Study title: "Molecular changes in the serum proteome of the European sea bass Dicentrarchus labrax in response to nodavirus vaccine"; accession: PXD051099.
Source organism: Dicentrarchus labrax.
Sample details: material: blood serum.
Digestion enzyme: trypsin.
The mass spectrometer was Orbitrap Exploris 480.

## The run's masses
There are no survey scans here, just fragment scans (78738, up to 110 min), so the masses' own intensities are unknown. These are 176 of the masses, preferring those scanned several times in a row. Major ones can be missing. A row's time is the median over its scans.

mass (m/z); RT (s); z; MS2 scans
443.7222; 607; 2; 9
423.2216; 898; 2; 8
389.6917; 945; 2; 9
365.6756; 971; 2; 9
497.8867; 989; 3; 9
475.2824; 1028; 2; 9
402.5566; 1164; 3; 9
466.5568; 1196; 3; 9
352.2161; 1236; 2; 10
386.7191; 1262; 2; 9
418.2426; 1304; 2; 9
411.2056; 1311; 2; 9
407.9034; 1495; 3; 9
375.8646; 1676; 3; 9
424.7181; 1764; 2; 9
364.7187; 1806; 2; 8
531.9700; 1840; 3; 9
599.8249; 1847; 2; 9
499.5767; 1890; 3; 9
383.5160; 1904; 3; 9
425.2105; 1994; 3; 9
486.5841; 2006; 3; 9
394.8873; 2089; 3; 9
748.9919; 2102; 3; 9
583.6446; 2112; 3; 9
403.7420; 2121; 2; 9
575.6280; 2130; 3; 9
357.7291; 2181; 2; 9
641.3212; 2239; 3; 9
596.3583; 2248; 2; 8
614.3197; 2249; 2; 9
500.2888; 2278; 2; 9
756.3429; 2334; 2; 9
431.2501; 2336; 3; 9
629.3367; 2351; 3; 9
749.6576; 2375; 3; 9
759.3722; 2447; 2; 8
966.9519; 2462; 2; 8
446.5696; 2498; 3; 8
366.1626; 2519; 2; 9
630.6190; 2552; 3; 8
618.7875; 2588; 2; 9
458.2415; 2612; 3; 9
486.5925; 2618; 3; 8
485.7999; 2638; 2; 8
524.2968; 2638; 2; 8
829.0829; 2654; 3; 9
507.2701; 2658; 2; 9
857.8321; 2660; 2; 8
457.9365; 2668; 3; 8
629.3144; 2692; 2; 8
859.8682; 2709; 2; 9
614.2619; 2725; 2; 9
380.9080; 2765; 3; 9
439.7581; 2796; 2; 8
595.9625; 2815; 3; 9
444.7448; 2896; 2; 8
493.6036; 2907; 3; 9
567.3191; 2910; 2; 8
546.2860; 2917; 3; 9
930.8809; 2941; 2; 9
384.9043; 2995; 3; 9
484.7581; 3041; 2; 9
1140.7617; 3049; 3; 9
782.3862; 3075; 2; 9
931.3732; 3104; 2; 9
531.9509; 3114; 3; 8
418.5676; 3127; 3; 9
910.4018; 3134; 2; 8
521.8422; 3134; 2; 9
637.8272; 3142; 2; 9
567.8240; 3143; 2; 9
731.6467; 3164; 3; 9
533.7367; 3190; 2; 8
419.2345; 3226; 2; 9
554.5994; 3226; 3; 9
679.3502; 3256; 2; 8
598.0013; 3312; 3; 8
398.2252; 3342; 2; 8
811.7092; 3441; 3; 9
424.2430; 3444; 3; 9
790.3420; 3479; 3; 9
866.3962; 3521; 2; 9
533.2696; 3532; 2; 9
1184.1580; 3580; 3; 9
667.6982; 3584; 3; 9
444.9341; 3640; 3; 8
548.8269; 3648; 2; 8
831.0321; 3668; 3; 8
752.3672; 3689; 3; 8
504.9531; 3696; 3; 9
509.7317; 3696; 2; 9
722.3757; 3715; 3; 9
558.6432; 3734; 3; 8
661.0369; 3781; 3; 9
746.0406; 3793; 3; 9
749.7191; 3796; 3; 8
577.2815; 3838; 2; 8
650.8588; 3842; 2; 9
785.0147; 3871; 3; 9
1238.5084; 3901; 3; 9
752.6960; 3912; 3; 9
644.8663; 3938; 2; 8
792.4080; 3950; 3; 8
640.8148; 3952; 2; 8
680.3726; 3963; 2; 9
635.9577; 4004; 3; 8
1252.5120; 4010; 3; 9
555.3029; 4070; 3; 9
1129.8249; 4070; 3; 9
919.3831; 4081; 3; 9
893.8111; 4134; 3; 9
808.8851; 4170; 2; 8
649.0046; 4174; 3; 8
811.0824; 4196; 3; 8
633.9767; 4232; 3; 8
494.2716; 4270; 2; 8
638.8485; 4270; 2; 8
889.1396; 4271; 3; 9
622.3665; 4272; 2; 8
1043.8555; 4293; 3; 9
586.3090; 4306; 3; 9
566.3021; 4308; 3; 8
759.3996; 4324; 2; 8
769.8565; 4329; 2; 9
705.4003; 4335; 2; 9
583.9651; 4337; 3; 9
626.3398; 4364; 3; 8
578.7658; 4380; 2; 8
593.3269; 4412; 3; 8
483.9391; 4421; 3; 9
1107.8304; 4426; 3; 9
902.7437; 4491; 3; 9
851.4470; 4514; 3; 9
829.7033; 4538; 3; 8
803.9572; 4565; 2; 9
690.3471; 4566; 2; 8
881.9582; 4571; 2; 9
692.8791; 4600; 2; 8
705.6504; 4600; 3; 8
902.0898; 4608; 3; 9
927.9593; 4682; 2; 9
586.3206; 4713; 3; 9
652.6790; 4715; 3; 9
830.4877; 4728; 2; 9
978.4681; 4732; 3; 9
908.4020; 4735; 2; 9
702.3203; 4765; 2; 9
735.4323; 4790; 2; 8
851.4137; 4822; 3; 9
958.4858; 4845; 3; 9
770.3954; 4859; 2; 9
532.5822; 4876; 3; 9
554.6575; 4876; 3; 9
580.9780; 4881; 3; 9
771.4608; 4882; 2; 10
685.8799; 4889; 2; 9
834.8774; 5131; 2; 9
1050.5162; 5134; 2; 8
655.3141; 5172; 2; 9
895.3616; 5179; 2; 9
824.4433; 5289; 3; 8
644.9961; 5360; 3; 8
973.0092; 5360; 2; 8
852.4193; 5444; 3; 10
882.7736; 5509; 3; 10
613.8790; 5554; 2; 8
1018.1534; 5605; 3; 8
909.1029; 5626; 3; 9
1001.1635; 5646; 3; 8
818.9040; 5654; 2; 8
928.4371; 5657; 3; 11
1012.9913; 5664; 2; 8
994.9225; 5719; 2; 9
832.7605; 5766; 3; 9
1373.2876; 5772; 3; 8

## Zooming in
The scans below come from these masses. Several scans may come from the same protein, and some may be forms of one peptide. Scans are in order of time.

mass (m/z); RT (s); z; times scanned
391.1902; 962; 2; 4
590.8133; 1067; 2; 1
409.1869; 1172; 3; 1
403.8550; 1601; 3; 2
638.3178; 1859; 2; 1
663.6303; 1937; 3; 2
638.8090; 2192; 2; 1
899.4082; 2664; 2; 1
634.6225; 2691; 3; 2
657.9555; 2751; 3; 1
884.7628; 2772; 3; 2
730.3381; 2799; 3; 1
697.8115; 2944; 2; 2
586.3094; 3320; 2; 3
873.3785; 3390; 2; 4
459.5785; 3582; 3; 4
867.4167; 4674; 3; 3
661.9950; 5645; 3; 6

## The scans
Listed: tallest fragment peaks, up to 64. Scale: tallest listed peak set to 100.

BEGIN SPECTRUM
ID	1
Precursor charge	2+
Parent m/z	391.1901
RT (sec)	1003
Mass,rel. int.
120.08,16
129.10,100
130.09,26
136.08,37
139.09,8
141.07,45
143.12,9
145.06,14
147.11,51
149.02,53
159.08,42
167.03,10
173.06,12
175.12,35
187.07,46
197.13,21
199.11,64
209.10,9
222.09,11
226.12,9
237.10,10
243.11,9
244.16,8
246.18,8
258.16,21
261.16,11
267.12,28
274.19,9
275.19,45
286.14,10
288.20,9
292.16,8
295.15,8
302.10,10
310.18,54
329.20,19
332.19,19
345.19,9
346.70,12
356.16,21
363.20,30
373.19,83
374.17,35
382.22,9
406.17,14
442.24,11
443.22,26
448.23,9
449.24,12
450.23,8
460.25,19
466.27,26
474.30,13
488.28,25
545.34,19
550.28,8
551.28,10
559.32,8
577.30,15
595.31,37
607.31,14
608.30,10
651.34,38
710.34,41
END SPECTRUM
Peptide call: ADEGVYK (prob. 99%)
Protein: Ig-like domain-containing protein (LOC127359606, A0A8P4FVP1)
Fragment matches: 129.10 (y1-H2O); 130.09 (y1-NH3); 136.08 (immonium Y); 147.11 (y1); 159.08 (a2); 187.07 (b2); 286.14 (int(EGV)); 292.16 (y2-H2O); 302.10 (int(DEG)); 310.18 (y2); 449.24 (y4-NH3); 466.27 (y4); 577.30 (y5-H2O); 595.31 (y5); 710.34 (y6)

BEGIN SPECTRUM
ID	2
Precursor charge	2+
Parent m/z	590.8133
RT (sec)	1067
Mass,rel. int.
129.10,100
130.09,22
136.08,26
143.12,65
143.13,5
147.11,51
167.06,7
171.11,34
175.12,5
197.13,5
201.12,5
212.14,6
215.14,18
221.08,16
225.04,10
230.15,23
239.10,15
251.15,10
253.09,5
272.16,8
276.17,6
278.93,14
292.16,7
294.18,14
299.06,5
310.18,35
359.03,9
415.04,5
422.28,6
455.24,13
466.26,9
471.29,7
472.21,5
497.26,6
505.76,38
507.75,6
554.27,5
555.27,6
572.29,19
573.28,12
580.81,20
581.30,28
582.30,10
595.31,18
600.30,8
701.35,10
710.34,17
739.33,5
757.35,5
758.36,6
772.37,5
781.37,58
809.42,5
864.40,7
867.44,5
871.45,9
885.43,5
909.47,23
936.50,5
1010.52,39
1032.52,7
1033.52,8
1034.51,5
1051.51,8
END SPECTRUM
Against scan 1, the neutral mass is about 399.25 Da heavier. Recurring here: scan 1's y1, y2, y4, y5 and y6.
Peptide call: AVTKADEGVYK (prob. 99%)
Protein: Ig-like domain-containing protein (LOC127359606, A0A8P4FVP1)
Fragment matches: 129.10 (y1-H2O); 130.09 (y1-NH3); 136.08 (immonium Y); 143.12 (a2); 147.11 (y1); 171.11 (b2); 201.12 (int(VT)); 212.14 (int(TK-H2O)); 230.15 (int(TK)); 272.16 (b3); 292.16 (y2-H2O); 310.18 (y2); 455.24 (y8++); 466.26 (y4); 471.29 (b5); 505.76 (y9++); 582.30 (precursor-NH3++); 595.31 (y5); 710.34 (y6); 781.37 (y7); 871.45 (b9); 909.47 (y8); 1010.52 (y9); 1034.51 (b10)

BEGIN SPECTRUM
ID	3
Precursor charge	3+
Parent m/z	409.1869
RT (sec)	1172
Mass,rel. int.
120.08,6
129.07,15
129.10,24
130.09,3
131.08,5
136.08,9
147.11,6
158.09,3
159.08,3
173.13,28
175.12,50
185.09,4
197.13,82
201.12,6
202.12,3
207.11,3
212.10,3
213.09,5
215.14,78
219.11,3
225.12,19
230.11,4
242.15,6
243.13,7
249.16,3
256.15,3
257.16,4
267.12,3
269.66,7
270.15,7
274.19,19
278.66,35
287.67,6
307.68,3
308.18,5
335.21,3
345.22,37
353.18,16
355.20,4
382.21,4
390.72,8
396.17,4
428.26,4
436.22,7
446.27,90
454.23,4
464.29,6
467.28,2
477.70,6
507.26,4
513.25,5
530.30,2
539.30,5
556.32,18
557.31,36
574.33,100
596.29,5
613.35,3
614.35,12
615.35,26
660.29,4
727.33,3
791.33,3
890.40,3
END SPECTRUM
Peptide call: ASIYMM[Oxidation]SHNR (prob. 85%)
Protein: Ig-like domain-containing protein (LOC127359606, A0A8P4FVP1)
Fragment matches: 131.08 (a2); 136.08 (immonium Y); 158.09 (y1-NH3); 159.08 (b2); 175.12 (y1); 396.17 (y6++); 477.70 (y7++); 513.25 (y4); 596.29 (y5-CH4SO); 660.29 (y5); 727.33 (y6-CH4SO); 791.33 (y6); 890.40 (y7-CH4SO)

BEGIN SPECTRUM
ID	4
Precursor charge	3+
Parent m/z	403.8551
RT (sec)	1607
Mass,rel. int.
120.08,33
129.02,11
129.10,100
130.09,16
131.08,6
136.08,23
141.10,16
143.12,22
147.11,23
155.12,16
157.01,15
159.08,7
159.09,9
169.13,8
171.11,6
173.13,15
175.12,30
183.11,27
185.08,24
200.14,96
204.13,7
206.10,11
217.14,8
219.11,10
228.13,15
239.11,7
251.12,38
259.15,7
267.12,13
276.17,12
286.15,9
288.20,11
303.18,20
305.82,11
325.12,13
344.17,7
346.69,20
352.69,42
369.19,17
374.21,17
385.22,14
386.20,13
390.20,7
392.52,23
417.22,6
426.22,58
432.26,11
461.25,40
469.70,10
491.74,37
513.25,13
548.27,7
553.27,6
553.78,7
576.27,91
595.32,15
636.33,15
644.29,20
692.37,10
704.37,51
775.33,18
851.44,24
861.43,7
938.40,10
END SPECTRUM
Compared with scan 3, the neutral mass is about 16.00 Da lighter. The peaks in common include scan 3's b2, y1 and y4. Shifted by that mass, divided by the ion's charge: that scan's y5 to 644.29, y6 to 775.33, y7++ to 469.70.
Peptide call: ASIYMMSHNR (prob. 99%)
Protein: Ig-like domain-containing protein (LOC127359606, A0A8P4FVP1)
Fragment matches: 131.08 (a2); 136.08 (immonium Y); 159.08 (b2); 175.12 (y1); 426.22 (y3); 469.70 (y7++); 513.25 (y4); 644.29 (y5); 775.33 (y6); 938.40 (y7)
Looks chimeric with: NLMFKDSAQR, charge 3, m/z 403.87; its peaks: 228.13 (b2); 303.18 (y2); 374.21 (y3); 461.25 (y4); 576.27 (y5); 704.37 (y6); 851.44 (y7)

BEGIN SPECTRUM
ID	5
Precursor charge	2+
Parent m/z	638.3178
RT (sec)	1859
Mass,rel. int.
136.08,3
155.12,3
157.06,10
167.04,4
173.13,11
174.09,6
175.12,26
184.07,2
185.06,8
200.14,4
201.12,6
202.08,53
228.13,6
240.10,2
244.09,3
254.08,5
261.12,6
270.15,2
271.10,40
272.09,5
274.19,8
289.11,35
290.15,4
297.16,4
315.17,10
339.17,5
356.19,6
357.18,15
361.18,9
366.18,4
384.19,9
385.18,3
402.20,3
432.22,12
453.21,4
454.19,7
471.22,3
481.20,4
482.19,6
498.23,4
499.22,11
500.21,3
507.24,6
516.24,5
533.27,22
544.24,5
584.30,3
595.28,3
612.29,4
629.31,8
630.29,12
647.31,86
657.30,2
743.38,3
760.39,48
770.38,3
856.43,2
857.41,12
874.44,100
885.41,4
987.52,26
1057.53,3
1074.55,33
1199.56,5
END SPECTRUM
Peptide call: SNSLNINTAADR (prob. 99%)
Protein: Ig-like domain-containing protein (LOC127359606, A0A8P4FVP1)
Fragment matches: 173.13 (int(SL-CO)); 174.09 (a2); 175.12 (y1); 184.07 (b2-H2O); 185.06 (b2-NH3); 200.14 (int(LN-CO)); 201.12 (int(SL)); 202.08 (b2); 228.13 (int(LN)); 261.12 (a3); 271.10 (b3-H2O); 272.09 (b3-NH3); 289.11 (b3); 290.15 (y2); 297.16 (int(NSL-H2O)); 315.17 (int(NSL)); 361.18 (y3); 384.19 (b4-H2O); 385.18 (b4-NH3); 402.20 (b4); 432.22 (y4); 498.23 (b5-H2O); 499.22 (b5-NH3); 516.24 (b5); 533.27 (y5); 629.31 (precursor-H2O++); 630.29 (y6-NH3); 647.31 (y6); 760.39 (y7); 856.43 (y8-H2O); 857.41 (y8-NH3); 874.44 (y8); 987.52 (y9); 1057.53 (y10-NH3); 1074.55 (y10)

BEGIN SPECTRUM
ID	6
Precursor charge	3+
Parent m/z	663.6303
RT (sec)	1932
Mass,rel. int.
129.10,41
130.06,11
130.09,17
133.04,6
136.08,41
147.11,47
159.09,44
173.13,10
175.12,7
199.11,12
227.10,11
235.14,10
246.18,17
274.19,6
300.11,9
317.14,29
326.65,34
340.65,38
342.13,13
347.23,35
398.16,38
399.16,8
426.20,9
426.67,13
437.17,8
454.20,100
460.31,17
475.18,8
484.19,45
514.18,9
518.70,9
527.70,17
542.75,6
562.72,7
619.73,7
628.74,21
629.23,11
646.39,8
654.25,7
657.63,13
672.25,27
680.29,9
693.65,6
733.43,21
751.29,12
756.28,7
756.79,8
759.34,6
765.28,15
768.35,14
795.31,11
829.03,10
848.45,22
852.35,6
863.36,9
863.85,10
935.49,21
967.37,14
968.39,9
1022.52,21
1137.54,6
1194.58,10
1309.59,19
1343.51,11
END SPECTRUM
Peptide call: C[Carbamidomethyl]RHPEDGDSSDSWITVK (prob. 99%)
Protein: Ig-like domain-containing protein (LOC127359606, A0A8P4FVP1)
Fragment matches: 129.10 (y1-H2O); 130.09 (y1-NH3); 133.04 (a1); 147.11 (y1); 159.09 (immonium W); 199.11 (int(PE-CO)); 227.10 (int(PE)); 246.18 (y2); 300.11 (b2-NH3); 317.14 (b2); 340.65 (b5++); 342.13 (int(PED)); 347.23 (y3); 398.16 (b6++); 426.20 (a3); 426.67 (b7++); 437.17 (b3-NH3); 454.20 (b3); 460.31 (y4); 475.18 (b8-H2O++); 484.19 (b8++); 514.18 (int(PEDGD)); 518.70 (b9-H2O++); 527.70 (b9++); 619.73 (b11-H2O++); 628.74 (b11++); 646.39 (y5); 657.63 (precursor-H2O+++); 672.25 (b12++); 680.29 (b5); 733.43 (y6); 756.28 (b13-H2O++); 756.79 (b13-H2O++ isotope); 759.34 (y14-H2O++); 765.28 (b13++); 768.35 (y14++); 795.31 (b6); 848.45 (y7); 852.35 (b7); 863.36 (b15-H2O++); 863.85 (b15-NH3++); 935.49 (y8); 967.37 (b8); 1022.52 (y9); 1137.54 (y10); 1194.58 (y11); 1309.59 (y12); 1343.51 (b12)

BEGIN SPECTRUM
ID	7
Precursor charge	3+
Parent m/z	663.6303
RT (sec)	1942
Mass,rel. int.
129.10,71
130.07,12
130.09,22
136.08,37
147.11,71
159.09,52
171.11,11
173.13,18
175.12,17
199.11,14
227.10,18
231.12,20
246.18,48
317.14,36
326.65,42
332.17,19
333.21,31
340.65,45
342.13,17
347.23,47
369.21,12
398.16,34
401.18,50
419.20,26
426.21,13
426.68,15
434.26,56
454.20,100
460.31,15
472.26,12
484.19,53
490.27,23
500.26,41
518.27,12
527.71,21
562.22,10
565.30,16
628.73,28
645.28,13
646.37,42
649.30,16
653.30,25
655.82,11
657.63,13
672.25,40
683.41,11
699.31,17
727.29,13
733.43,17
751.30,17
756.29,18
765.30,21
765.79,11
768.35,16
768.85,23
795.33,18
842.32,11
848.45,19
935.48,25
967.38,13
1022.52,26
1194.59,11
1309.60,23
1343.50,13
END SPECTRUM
The same precursor as scan 6 and at about the same time. The peaks in common include that scan's y3, y4, y6, y7, y8, y9, y12 and y14++.
Peptide call: C[Carbamidomethyl]RHPEDGDSSDSWITVK (prob. 99%)
Protein: Ig-like domain-containing protein (LOC127359606, A0A8P4FVP1)
Fragment matches: 129.10 (y1-H2O); 130.09 (y1-NH3); 147.11 (y1); 159.09 (immonium W); 199.11 (int(PE-CO)); 227.10 (int(PE)); 246.18 (y2); 317.14 (b2); 340.65 (b5++); 342.13 (int(PED)); 347.23 (y3); 398.16 (b6++); 426.21 (a3); 426.68 (b7++); 454.20 (b3); 460.31 (y4); 484.19 (b8++); 527.71 (b9++); 562.22 (b10-H2O++); 628.73 (b11++); 657.63 (precursor-H2O+++); 672.25 (b12++); 733.43 (y6); 756.29 (b13-H2O++); 765.30 (b13++); 768.35 (y14++); 768.85 (y14++ isotope); 795.33 (b6); 848.45 (y7); 935.48 (y8); 967.38 (b8); 1022.52 (y9); 1309.60 (y12); 1343.50 (b12)

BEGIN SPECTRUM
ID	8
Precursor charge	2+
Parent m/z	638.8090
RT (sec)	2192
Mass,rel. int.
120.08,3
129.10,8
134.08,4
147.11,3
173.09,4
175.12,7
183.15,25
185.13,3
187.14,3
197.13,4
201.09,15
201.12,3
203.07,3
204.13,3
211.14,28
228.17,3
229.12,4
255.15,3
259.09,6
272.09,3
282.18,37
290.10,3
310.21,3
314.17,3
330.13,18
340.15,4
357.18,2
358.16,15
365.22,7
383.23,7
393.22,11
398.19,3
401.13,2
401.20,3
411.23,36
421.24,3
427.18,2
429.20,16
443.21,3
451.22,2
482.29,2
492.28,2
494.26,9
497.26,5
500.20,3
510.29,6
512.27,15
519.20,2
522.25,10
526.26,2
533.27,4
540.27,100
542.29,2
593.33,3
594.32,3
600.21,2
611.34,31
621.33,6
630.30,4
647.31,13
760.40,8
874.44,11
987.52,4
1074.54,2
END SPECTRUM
Against scan 5, this peptide measures about 0.98 Da heavier. Shared peaks include scan 5's y1, y5, y6, y7, y8, y9 and y10. Moved by the same mass: that scan's b2 to 203.07, b3 to 290.10.
Peptide call: SN[Deamidated]SLNINTAADR (prob. 90%)
Protein: Ig-like domain-containing protein (LOC127359606, A0A8P4FVP1)
Fragment matches: 175.12 (y1); 203.07 (b2); 272.09 (b3-H2O); 290.10 (b3); 494.26 (y9++); 500.20 (b5-NH3); 533.27 (y5); 630.30 (precursor-NH3++); 647.31 (y6); 760.40 (y7); 874.44 (y8); 987.52 (y9); 1074.54 (y10)

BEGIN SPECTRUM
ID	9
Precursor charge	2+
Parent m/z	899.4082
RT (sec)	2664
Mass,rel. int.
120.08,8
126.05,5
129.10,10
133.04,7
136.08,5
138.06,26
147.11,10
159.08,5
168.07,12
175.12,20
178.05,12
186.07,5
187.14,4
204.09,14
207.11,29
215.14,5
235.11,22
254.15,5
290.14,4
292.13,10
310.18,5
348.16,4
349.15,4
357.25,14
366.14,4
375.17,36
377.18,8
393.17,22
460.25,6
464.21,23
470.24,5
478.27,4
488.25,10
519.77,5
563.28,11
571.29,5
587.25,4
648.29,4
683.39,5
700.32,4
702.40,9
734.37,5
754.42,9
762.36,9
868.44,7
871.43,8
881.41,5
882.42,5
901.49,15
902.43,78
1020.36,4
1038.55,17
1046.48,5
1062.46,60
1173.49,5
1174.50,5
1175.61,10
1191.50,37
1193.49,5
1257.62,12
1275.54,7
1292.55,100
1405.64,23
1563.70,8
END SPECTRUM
Peptide call: SFGTITEC[Carbamidomethyl]PNQVSSDR (prob. 99%)
Protein: Ig-like domain-containing protein (LOC127359606, A0A8P4FVP1)
Fragment matches: 120.08 (immonium F); 133.04 (immonium C(cam)); 159.08 (int(GT)); 175.12 (y1); 187.14 (int(TI-CO)); 207.11 (a2); 215.14 (int(TI)); 235.11 (b2); 290.14 (y2); 292.13 (b3); 375.17 (b4-H2O); 377.18 (y3); 393.17 (b4); 464.21 (y4); 488.25 (b5-H2O); 563.28 (y5); 587.25 (y10-H2O++); 902.43 (y8); 1062.46 (y9); 1173.49 (y10-H2O); 1174.50 (y10-H2O isotope); 1191.50 (y10); 1275.54 (y11-NH3); 1292.55 (y11); 1405.64 (y12); 1563.70 (y14)

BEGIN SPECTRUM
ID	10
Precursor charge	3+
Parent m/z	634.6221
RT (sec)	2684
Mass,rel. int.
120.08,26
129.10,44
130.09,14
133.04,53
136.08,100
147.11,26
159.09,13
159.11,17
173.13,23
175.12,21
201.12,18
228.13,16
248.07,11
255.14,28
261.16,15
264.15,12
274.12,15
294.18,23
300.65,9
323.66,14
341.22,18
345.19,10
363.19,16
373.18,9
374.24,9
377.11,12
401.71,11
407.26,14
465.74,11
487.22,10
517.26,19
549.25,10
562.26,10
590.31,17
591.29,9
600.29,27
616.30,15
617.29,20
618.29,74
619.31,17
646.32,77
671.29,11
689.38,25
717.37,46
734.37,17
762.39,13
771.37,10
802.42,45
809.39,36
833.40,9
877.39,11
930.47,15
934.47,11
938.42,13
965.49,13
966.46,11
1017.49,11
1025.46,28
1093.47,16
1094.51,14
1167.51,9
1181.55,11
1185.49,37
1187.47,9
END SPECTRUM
Peptide call: RLSC[Carbamidomethyl]TVC[Carbamidomethyl]SEYPWSEK (prob. 99%)
Protein: Ig-like domain-containing protein (LOC127359606, A0A8P4FVP1)
Fragment matches: 129.10 (y1-H2O); 130.09 (y1-NH3); 133.04 (immonium C(cam)); 136.08 (immonium Y); 147.11 (y1); 159.09 (immonium W); 173.13 (int(LS-CO)); 201.12 (int(LS)); 248.07 (int(SC[Carbamidomethyl])); 274.12 (int(WS)); 300.65 (b5-H2O++); 323.66 (y5++); 363.19 (y3); 377.11 (int(C[Carbamidomethyl]SE)); 517.26 (b4); 590.31 (a5); 600.29 (b5-H2O); 618.29 (b5); 646.32 (y5); 689.38 (a6); 717.37 (b6); 809.39 (y6); 877.39 (b7); 938.42 (y7); 1025.46 (y8); 1093.47 (b9); 1185.49 (y9)

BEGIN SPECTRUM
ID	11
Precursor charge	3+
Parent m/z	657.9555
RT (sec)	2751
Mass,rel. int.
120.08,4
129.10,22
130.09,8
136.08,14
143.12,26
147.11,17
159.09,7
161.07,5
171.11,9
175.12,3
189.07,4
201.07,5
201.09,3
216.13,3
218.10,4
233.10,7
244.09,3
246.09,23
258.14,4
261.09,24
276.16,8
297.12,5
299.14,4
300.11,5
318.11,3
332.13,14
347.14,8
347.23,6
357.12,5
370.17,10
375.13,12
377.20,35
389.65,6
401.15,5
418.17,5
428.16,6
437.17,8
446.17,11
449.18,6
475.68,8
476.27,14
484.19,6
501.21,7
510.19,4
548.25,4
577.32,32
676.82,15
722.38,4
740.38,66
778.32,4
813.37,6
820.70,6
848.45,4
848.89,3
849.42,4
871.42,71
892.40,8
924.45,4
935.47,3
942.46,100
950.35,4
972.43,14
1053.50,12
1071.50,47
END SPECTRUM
Peptide call: C[Pyro-carbamidomethyl]RHPEDGDSSDSWITVK (prob. 40%)
Protein: Ig-like domain-containing protein (LOC127359606, A0A8P4FVP1), if the peptide is right
Fragment matches: 129.10 (y1-H2O); 130.09 (y1-NH3); 147.11 (y1); 159.09 (immonium W); 300.11 (b2); 347.23 (y3); 389.65 (b6++); 437.17 (b3); 475.68 (b8++); 510.19 (b9-H2O++); 848.45 (y7); 935.47 (y8); 950.35 (b8)

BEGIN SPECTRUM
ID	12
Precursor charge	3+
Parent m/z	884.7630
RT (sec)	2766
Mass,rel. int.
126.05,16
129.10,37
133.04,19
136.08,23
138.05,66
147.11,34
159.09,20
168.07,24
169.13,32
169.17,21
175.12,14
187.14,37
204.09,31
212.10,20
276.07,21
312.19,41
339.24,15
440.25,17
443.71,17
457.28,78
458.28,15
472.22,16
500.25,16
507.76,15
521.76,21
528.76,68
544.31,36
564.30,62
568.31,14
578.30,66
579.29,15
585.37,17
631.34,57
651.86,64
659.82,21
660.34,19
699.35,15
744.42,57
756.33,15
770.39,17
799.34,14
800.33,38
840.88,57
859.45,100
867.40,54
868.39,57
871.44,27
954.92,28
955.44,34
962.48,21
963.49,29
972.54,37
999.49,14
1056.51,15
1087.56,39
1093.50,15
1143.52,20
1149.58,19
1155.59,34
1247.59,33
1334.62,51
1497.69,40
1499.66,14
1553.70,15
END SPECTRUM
Peptide call: LGPVTHEHQGVYSC[Carbamidomethyl]DIDLSSPNVK (prob. 99%)
Protein: Ig-like domain-containing protein (LOC127359606, A0A8P4FVP1)
Fragment matches: 129.10 (y1-H2O); 133.04 (immonium C(cam)); 136.08 (immonium Y); 147.11 (y1); 212.10 (int(PN)); 276.07 (int(C[Carbamidomethyl]D)); 440.25 (y4-NH3); 457.28 (y4); 500.25 (b9++); 528.76 (b10++); 544.31 (y5); 578.30 (b11++); 631.34 (y6); 659.82 (b12++); 744.42 (y7); 840.88 (b15++); 859.45 (y8); 871.44 (b8); 954.92 (b17++); 972.54 (y9); 999.49 (b9); 1056.51 (b10); 1087.56 (y10); 1143.52 (y20++); 1155.59 (b11); 1247.59 (y11); 1334.62 (y12); 1497.69 (y13)

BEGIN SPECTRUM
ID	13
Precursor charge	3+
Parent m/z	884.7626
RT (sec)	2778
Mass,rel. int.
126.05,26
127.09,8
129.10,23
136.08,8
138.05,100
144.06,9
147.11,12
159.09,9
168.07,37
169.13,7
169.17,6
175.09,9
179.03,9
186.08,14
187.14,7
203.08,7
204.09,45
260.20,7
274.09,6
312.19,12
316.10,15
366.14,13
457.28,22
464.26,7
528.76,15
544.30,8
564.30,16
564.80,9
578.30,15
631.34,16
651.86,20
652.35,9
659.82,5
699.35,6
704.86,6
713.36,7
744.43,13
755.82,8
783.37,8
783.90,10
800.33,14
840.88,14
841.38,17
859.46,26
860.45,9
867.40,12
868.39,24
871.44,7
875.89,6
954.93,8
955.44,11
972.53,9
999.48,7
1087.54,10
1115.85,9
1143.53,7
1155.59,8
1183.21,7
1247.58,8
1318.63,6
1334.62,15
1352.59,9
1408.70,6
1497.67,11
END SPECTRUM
Same precursor as scan 12 and at about the same time. Recurring here: scan 12's y7, y8, y9, y10, y11, y12, y13 and y20++.
Peptide call: LGPVTHEHQGVYSC[Carbamidomethyl]DIDLSSPNVK (prob. 99%)
Protein: Ig-like domain-containing protein (LOC127359606, A0A8P4FVP1)
Fragment matches: 129.10 (y1-H2O); 136.08 (immonium Y); 147.11 (y1); 457.28 (y4); 528.76 (b10++); 544.30 (y5); 578.30 (b11++); 631.34 (y6); 659.82 (b12++); 744.43 (y7); 783.37 (b14++); 840.88 (b15++); 841.38 (b15++ isotope); 859.46 (y8); 871.44 (b8); 954.93 (b17++); 955.44 (b17++ isotope); 972.53 (y9); 1087.54 (y10); 1143.53 (y20++); 1155.59 (b11); 1247.58 (y11); 1318.63 (b12); 1334.62 (y12); 1497.67 (y13)

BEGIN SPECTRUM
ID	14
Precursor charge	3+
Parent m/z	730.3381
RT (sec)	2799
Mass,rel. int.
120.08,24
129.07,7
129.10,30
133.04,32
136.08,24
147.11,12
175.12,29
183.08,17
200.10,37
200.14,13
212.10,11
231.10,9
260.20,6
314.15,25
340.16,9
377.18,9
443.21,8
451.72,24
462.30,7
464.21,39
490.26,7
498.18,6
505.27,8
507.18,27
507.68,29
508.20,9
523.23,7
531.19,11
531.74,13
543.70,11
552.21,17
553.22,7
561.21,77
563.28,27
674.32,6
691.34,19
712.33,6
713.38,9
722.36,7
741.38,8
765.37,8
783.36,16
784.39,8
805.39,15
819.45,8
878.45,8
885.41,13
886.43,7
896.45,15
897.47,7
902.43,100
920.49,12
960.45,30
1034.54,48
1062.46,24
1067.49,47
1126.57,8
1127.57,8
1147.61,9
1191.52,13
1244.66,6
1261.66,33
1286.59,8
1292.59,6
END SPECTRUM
Peptide call: FDKSFGTITEC[Carbamidomethyl]PNQVSSDR via the M+1 peak (prob. 99%)
Protein: Ig-like domain-containing protein (LOC127359606, A0A8P4FVP1)
Fragment matches: 120.08 (immonium F); 133.04 (immonium C(cam)); 175.12 (y1); 340.16 (int(PNQ)); 377.18 (y3); 443.21 (y8-NH3++); 451.72 (y8++); 464.21 (y4); 490.26 (b9-H2O++); 523.23 (y9-NH3++); 531.74 (y9++); 563.28 (y5); 674.32 (y6-NH3); 691.34 (y6); 765.37 (b7-H2O); 783.36 (b7); 805.39 (y7); 878.45 (b8-H2O); 885.41 (y8-NH3); 896.45 (b8); 902.43 (y8); 1062.46 (y9); 1191.52 (y10); 1286.59 (b11)

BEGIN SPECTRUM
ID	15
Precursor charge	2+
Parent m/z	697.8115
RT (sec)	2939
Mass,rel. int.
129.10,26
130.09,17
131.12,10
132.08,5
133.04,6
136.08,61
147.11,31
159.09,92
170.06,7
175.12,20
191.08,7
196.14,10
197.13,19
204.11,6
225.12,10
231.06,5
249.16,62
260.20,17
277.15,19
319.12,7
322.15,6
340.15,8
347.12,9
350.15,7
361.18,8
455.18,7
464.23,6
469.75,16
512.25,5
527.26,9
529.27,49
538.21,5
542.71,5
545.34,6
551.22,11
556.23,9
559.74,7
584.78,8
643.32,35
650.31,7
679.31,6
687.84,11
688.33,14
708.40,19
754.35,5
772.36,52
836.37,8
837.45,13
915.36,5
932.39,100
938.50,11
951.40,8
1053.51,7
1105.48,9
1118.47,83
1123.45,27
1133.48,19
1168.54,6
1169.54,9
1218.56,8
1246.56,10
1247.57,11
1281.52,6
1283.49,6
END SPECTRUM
Peptide call: LYWC[Carbamidomethyl]ENPAGER (prob. 99%)
Protein: Ig-like domain-containing protein (LOC127359606, A0A8P4FVP1)
Fragment matches: 133.04 (immonium C(cam)); 136.08 (immonium Y); 159.09 (immonium W); 175.12 (y1); 249.16 (a2); 277.15 (b2); 319.12 (int(WC[Carbamidomethyl]-CO)); 322.15 (int(YW-CO)); 347.12 (int(WC[Carbamidomethyl])); 350.15 (int(YW)); 361.18 (y3); 512.25 (y5-NH3); 529.27 (y5); 551.22 (y9-NH3++); 559.74 (y9++); 643.32 (y6); 754.35 (y7-H2O); 772.36 (y7); 915.36 (y8-NH3); 932.39 (y8); 1118.47 (y9); 1281.52 (y10)
Looks chimeric with: LC[Carbamidomethyl]GDDGEWSAMR, charge 2, m/z 698.78; its peaks: 464.23 (y4); 650.31 (y5); 836.37 (y7); 951.40 (y8); 1123.45 (y10)

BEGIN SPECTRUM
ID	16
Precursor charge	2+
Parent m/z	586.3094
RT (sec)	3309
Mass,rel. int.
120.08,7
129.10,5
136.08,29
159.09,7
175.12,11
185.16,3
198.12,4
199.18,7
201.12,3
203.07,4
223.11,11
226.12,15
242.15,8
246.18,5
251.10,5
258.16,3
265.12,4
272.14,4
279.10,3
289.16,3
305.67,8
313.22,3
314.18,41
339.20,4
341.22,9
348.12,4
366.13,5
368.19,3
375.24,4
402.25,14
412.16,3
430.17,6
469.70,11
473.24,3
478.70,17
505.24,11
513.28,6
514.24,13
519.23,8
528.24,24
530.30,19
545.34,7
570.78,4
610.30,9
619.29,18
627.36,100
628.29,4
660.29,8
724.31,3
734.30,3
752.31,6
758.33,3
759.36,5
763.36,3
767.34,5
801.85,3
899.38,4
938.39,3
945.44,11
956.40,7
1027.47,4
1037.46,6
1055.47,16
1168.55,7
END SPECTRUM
Peptide call: IIWVADDSPR (prob. 90%)
Protein: Ig-like domain-containing protein (LOC127359606, A0A8P4FVP1)
Fragment matches: 159.09 (immonium W); 175.12 (y1); 199.18 (a2); 660.29 (y6); 759.36 (y7); 945.44 (y8)

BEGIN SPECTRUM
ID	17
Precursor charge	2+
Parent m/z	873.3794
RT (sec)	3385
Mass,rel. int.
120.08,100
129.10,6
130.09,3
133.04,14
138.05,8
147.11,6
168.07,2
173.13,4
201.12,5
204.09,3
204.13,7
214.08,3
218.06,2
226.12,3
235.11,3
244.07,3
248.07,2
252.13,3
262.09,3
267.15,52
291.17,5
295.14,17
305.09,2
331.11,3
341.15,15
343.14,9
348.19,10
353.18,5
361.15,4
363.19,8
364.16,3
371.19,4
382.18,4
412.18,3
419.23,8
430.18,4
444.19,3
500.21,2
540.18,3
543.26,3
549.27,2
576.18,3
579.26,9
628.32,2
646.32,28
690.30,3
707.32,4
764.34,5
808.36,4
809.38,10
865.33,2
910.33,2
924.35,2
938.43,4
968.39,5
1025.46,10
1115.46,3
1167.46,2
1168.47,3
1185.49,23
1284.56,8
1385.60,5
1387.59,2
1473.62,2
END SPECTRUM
Relative to scan 10, this peptide measures about 156.10 Da lighter. The peaks in common include scan 10's y1, y3, y5, y6, y7, y8 and y9. Moved by the same mass: that scan's b4 to 361.15 (b3 here).
Peptide call: LSC[Carbamidomethyl]TVC[Carbamidomethyl]SEYPWSEK (prob. 99%)
Protein: Ig-like domain-containing protein (LOC127359606, A0A8P4FVP1)
Fragment matches: 129.10 (y1-H2O); 130.09 (y1-NH3); 133.04 (immonium C(cam)); 147.11 (y1); 173.13 (a2); 201.12 (b2); 343.14 (b3-H2O); 361.15 (b3); 363.19 (y3); 444.19 (b4-H2O); 500.21 (int(PWSE)); 543.26 (b5-H2O); 646.32 (y5); 809.38 (y6); 938.43 (y7); 1025.46 (y8); 1168.47 (y9-NH3); 1185.49 (y9); 1284.56 (y10); 1385.60 (y11)

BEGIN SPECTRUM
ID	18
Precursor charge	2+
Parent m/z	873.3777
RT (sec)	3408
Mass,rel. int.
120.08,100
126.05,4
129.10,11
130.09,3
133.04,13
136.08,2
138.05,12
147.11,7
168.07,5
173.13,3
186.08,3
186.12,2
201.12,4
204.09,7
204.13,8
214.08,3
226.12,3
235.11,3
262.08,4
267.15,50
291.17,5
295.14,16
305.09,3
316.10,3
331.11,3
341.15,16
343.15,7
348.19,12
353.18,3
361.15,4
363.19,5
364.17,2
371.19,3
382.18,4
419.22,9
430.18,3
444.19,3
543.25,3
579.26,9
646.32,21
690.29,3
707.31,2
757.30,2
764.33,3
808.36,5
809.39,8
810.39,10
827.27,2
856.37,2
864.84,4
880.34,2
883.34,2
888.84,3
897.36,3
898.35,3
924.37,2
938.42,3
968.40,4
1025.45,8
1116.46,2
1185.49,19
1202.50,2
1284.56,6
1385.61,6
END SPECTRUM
The same precursor as scan 17 and at about the same time. Recurring here: scan 17's y3, y5, y6, y7, y8, y9, y10 and y11.
Peptide call: LSC[Carbamidomethyl]TVC[Carbamidomethyl]SEYPWSEK (prob. 99%)
Protein: Ig-like domain-containing protein (LOC127359606, A0A8P4FVP1)
Fragment matches: 129.10 (y1-H2O); 130.09 (y1-NH3); 133.04 (immonium C(cam)); 136.08 (immonium Y); 147.11 (y1); 173.13 (a2); 201.12 (b2); 343.15 (b3-H2O); 361.15 (b3); 363.19 (y3); 444.19 (b4-H2O); 543.25 (b5-H2O); 646.32 (y5); 809.39 (y6); 938.42 (y7); 1025.45 (y8); 1185.49 (y9); 1284.56 (y10); 1385.61 (y11)

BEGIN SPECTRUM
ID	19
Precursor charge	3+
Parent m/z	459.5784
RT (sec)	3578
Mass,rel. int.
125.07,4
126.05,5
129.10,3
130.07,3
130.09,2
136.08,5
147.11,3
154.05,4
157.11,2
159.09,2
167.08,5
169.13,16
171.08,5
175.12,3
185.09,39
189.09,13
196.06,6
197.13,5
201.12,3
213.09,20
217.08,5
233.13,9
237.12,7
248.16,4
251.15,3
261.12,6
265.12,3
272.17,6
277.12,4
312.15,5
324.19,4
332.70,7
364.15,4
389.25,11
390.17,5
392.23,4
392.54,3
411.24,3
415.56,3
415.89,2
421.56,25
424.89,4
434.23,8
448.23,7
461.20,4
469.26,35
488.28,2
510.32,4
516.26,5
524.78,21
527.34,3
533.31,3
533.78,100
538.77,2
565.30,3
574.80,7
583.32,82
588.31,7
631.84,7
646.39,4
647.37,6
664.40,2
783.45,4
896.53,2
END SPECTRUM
Peptide call: SETYLHLVWTK (prob. 90%)
Protein: Ig-like domain-containing protein (LOC127359606, A0A8P4FVP1)
Fragment matches: 129.10 (y1-H2O); 130.09 (y1-NH3); 136.08 (immonium Y); 147.11 (y1); 159.09 (immonium W); 189.09 (a2); 217.08 (b2); 248.16 (y2); 392.23 (y6++); 533.31 (y4); 646.39 (y5); 783.45 (y6); 896.53 (y7)

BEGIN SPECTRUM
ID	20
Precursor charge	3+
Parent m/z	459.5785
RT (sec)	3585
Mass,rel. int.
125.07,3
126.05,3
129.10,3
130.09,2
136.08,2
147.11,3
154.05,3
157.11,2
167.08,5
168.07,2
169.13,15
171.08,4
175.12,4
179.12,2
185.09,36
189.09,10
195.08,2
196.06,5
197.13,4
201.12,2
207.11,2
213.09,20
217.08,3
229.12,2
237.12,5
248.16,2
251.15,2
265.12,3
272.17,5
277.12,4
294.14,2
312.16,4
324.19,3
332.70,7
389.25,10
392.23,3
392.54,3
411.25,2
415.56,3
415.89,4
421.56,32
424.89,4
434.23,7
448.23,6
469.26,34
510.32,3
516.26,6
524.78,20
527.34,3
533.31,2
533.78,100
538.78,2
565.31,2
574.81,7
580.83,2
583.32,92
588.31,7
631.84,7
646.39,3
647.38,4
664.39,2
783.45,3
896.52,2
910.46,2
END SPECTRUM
Same precursor as scan 19 and at about the same time. Recurring here: scan 19's b2, y1, y2, y4, y5, y6 and y6++.
Peptide call: SETYLHLVWTK (prob. 90%)
Protein: Ig-like domain-containing protein (LOC127359606, A0A8P4FVP1)
Fragment matches: 129.10 (y1-H2O); 130.09 (y1-NH3); 136.08 (immonium Y); 147.11 (y1); 189.09 (a2); 217.08 (b2); 248.16 (y2); 392.23 (y6++); 533.31 (y4); 580.83 (y9++); 646.39 (y5); 783.45 (y6)

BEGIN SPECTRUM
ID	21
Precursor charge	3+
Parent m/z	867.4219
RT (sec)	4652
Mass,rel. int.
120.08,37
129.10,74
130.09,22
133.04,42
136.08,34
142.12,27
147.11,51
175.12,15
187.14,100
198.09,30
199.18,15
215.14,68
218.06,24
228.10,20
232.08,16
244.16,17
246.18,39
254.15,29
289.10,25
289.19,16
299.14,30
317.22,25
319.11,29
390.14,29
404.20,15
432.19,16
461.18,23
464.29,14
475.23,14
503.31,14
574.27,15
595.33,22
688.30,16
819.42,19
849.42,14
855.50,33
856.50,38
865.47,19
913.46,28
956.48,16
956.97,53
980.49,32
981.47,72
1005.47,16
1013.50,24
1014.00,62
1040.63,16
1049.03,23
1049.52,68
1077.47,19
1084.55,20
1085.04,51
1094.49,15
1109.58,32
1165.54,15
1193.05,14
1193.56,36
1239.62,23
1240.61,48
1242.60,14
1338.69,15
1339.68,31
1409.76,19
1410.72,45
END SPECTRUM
Peptide call: ITGC[Carbamidomethyl]AANSGMNIAVMKNGVNM[Oxidation]FGVK (prob. 75%)
Fragment matches: 120.08 (immonium F); 129.10 (y1-H2O); 130.09 (y1-NH3); 133.04 (immonium C(cam)); 147.11 (y1); 187.14 (a2); 215.14 (b2); 218.06 (int(GC[Carbamidomethyl])); 232.08 (int(C[Carbamidomethyl]A)); 244.16 (a3); 246.18 (y2); 254.15 (b3-H2O); 289.10 (int(GC[Carbamidomethyl]A)); 319.11 (int(TGC[Carbamidomethyl])); 390.14 (int(TGC[Carbamidomethyl]A)); 404.20 (a4); 432.19 (b4); 688.30 (b7); 819.42 (y15++); 913.46 (y17++); 956.97 (y18++); 981.47 (y9); 1014.00 (y19++); 1049.52 (y20++); 1085.04 (y21++); 1109.58 (y10); 1193.56 (y23++); 1240.61 (y11); 1339.68 (y12); 1410.72 (y13)

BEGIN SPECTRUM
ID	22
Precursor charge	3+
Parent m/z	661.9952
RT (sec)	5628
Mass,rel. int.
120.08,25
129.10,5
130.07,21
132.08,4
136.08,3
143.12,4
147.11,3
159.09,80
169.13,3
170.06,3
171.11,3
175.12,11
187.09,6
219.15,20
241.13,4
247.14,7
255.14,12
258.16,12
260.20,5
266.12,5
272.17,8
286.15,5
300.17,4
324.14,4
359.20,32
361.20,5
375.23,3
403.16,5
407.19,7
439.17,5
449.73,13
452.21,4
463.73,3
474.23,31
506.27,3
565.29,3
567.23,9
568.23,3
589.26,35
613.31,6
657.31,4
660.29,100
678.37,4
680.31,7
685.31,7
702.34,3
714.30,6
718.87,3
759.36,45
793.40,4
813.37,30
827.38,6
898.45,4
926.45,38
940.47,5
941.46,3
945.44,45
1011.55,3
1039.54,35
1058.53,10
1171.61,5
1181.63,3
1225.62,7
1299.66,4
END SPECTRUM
Against scan 16, this peptide measures about 812.36 Da heavier. Shared peaks include that scan's y1, y6, y7 and y8.
Peptide call: VFDWHQIIWVADDSPR (prob. 99%)
Protein: Ig-like domain-containing protein (LOC127359606, A0A8P4FVP1)
Fragment matches: 120.08 (immonium F); 143.12 (int(VA-CO)); 159.09 (immonium W); 171.11 (int(VA)); 175.12 (y1); 219.15 (a2); 247.14 (b2); 255.14 (y2-NH3); 258.16 (int(WV-CO)); 266.12 (int(HQ)); 272.17 (y2); 286.15 (int(WV)); 300.17 (int(IW)); 324.14 (int(WH)); 359.20 (y3); 407.19 (b6++); 439.17 (int(DWH)); 452.21 (int(WHQ)); 463.73 (b7++); 474.23 (y4); 565.29 (int(WHQI)); 567.23 (int(DWHQ)); 589.26 (y5); 613.31 (b9++); 657.31 (a5); 660.29 (y6); 685.31 (b5); 718.87 (y12++); 759.36 (y7); 813.37 (b6); 898.45 (a7); 926.45 (b7); 945.44 (y8); 1011.55 (a8); 1039.54 (b8); 1058.53 (y9); 1171.61 (y10); 1225.62 (b9); 1299.66 (y11)

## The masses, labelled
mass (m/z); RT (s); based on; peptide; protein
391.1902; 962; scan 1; ADEGVYK; Ig-like domain-containing protein (A0A8P4FVP1)
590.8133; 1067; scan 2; AVTKADEGVYK; Ig-like domain-containing protein (A0A8P4FVP1)
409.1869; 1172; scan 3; ASIYMM[Oxidation]SHNR; Ig-like domain-containing protein (A0A8P4FVP1)
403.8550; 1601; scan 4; ASIYMMSHNR; Ig-like domain-containing protein (A0A8P4FVP1)
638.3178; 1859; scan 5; SNSLNINTAADR; Ig-like domain-containing protein (A0A8P4FVP1)
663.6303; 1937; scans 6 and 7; C[Carbamidomethyl]RHPEDGDSSDSWITVK; Ig-like domain-containing protein (A0A8P4FVP1)
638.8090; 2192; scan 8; SN[Deamidated]SLNINTAADR; Ig-like domain-containing protein (A0A8P4FVP1)
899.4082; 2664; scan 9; SFGTITEC[Carbamidomethyl]PNQVSSDR; Ig-like domain-containing protein (A0A8P4FVP1)
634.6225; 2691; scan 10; RLSC[Carbamidomethyl]TVC[Carbamidomethyl]SEYPWSEK; Ig-like domain-containing protein (A0A8P4FVP1)
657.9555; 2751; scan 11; C[Pyro-carbamidomethyl]RHPEDGDSSDSWITVK (only a guess); Ig-like domain-containing protein (A0A8P4FVP1), if the peptide is right
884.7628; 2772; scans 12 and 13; LGPVTHEHQGVYSC[Carbamidomethyl]DIDLSSPNVK; Ig-like domain-containing protein (A0A8P4FVP1)
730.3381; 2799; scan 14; FDKSFGTITEC[Carbamidomethyl]PNQVSSDR via the M+1 peak; Ig-like domain-containing protein (A0A8P4FVP1)
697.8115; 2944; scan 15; LYWC[Carbamidomethyl]ENPAGER; Ig-like domain-containing protein (A0A8P4FVP1)
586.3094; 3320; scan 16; IIWVADDSPR; Ig-like domain-containing protein (A0A8P4FVP1)
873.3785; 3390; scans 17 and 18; LSC[Carbamidomethyl]TVC[Carbamidomethyl]SEYPWSEK; Ig-like domain-containing protein (A0A8P4FVP1)
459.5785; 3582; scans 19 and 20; SETYLHLVWTK; Ig-like domain-containing protein (A0A8P4FVP1)
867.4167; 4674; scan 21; ITGC[Carbamidomethyl]AANSGMNIAVMKNGVNM[Oxidation]FGVK (uncertain); -
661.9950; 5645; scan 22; VFDWHQIIWVADDSPR; Ig-like domain-containing protein (A0A8P4FVP1)

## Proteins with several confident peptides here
- Scans 1, 2, 3, 4, 5, 6, 7, 8, 9, 10, 12, 13, 14, 15, 16, 17, 18, 19, 20 and 22: 14 peptides of Ig-like domain-containing protein (LOC127359606, A0A8P4FVP1). These scans cover residues 75-85, 109-158, 185-241 and 298-325 of its 339 residues. Scan 11 may belong here too.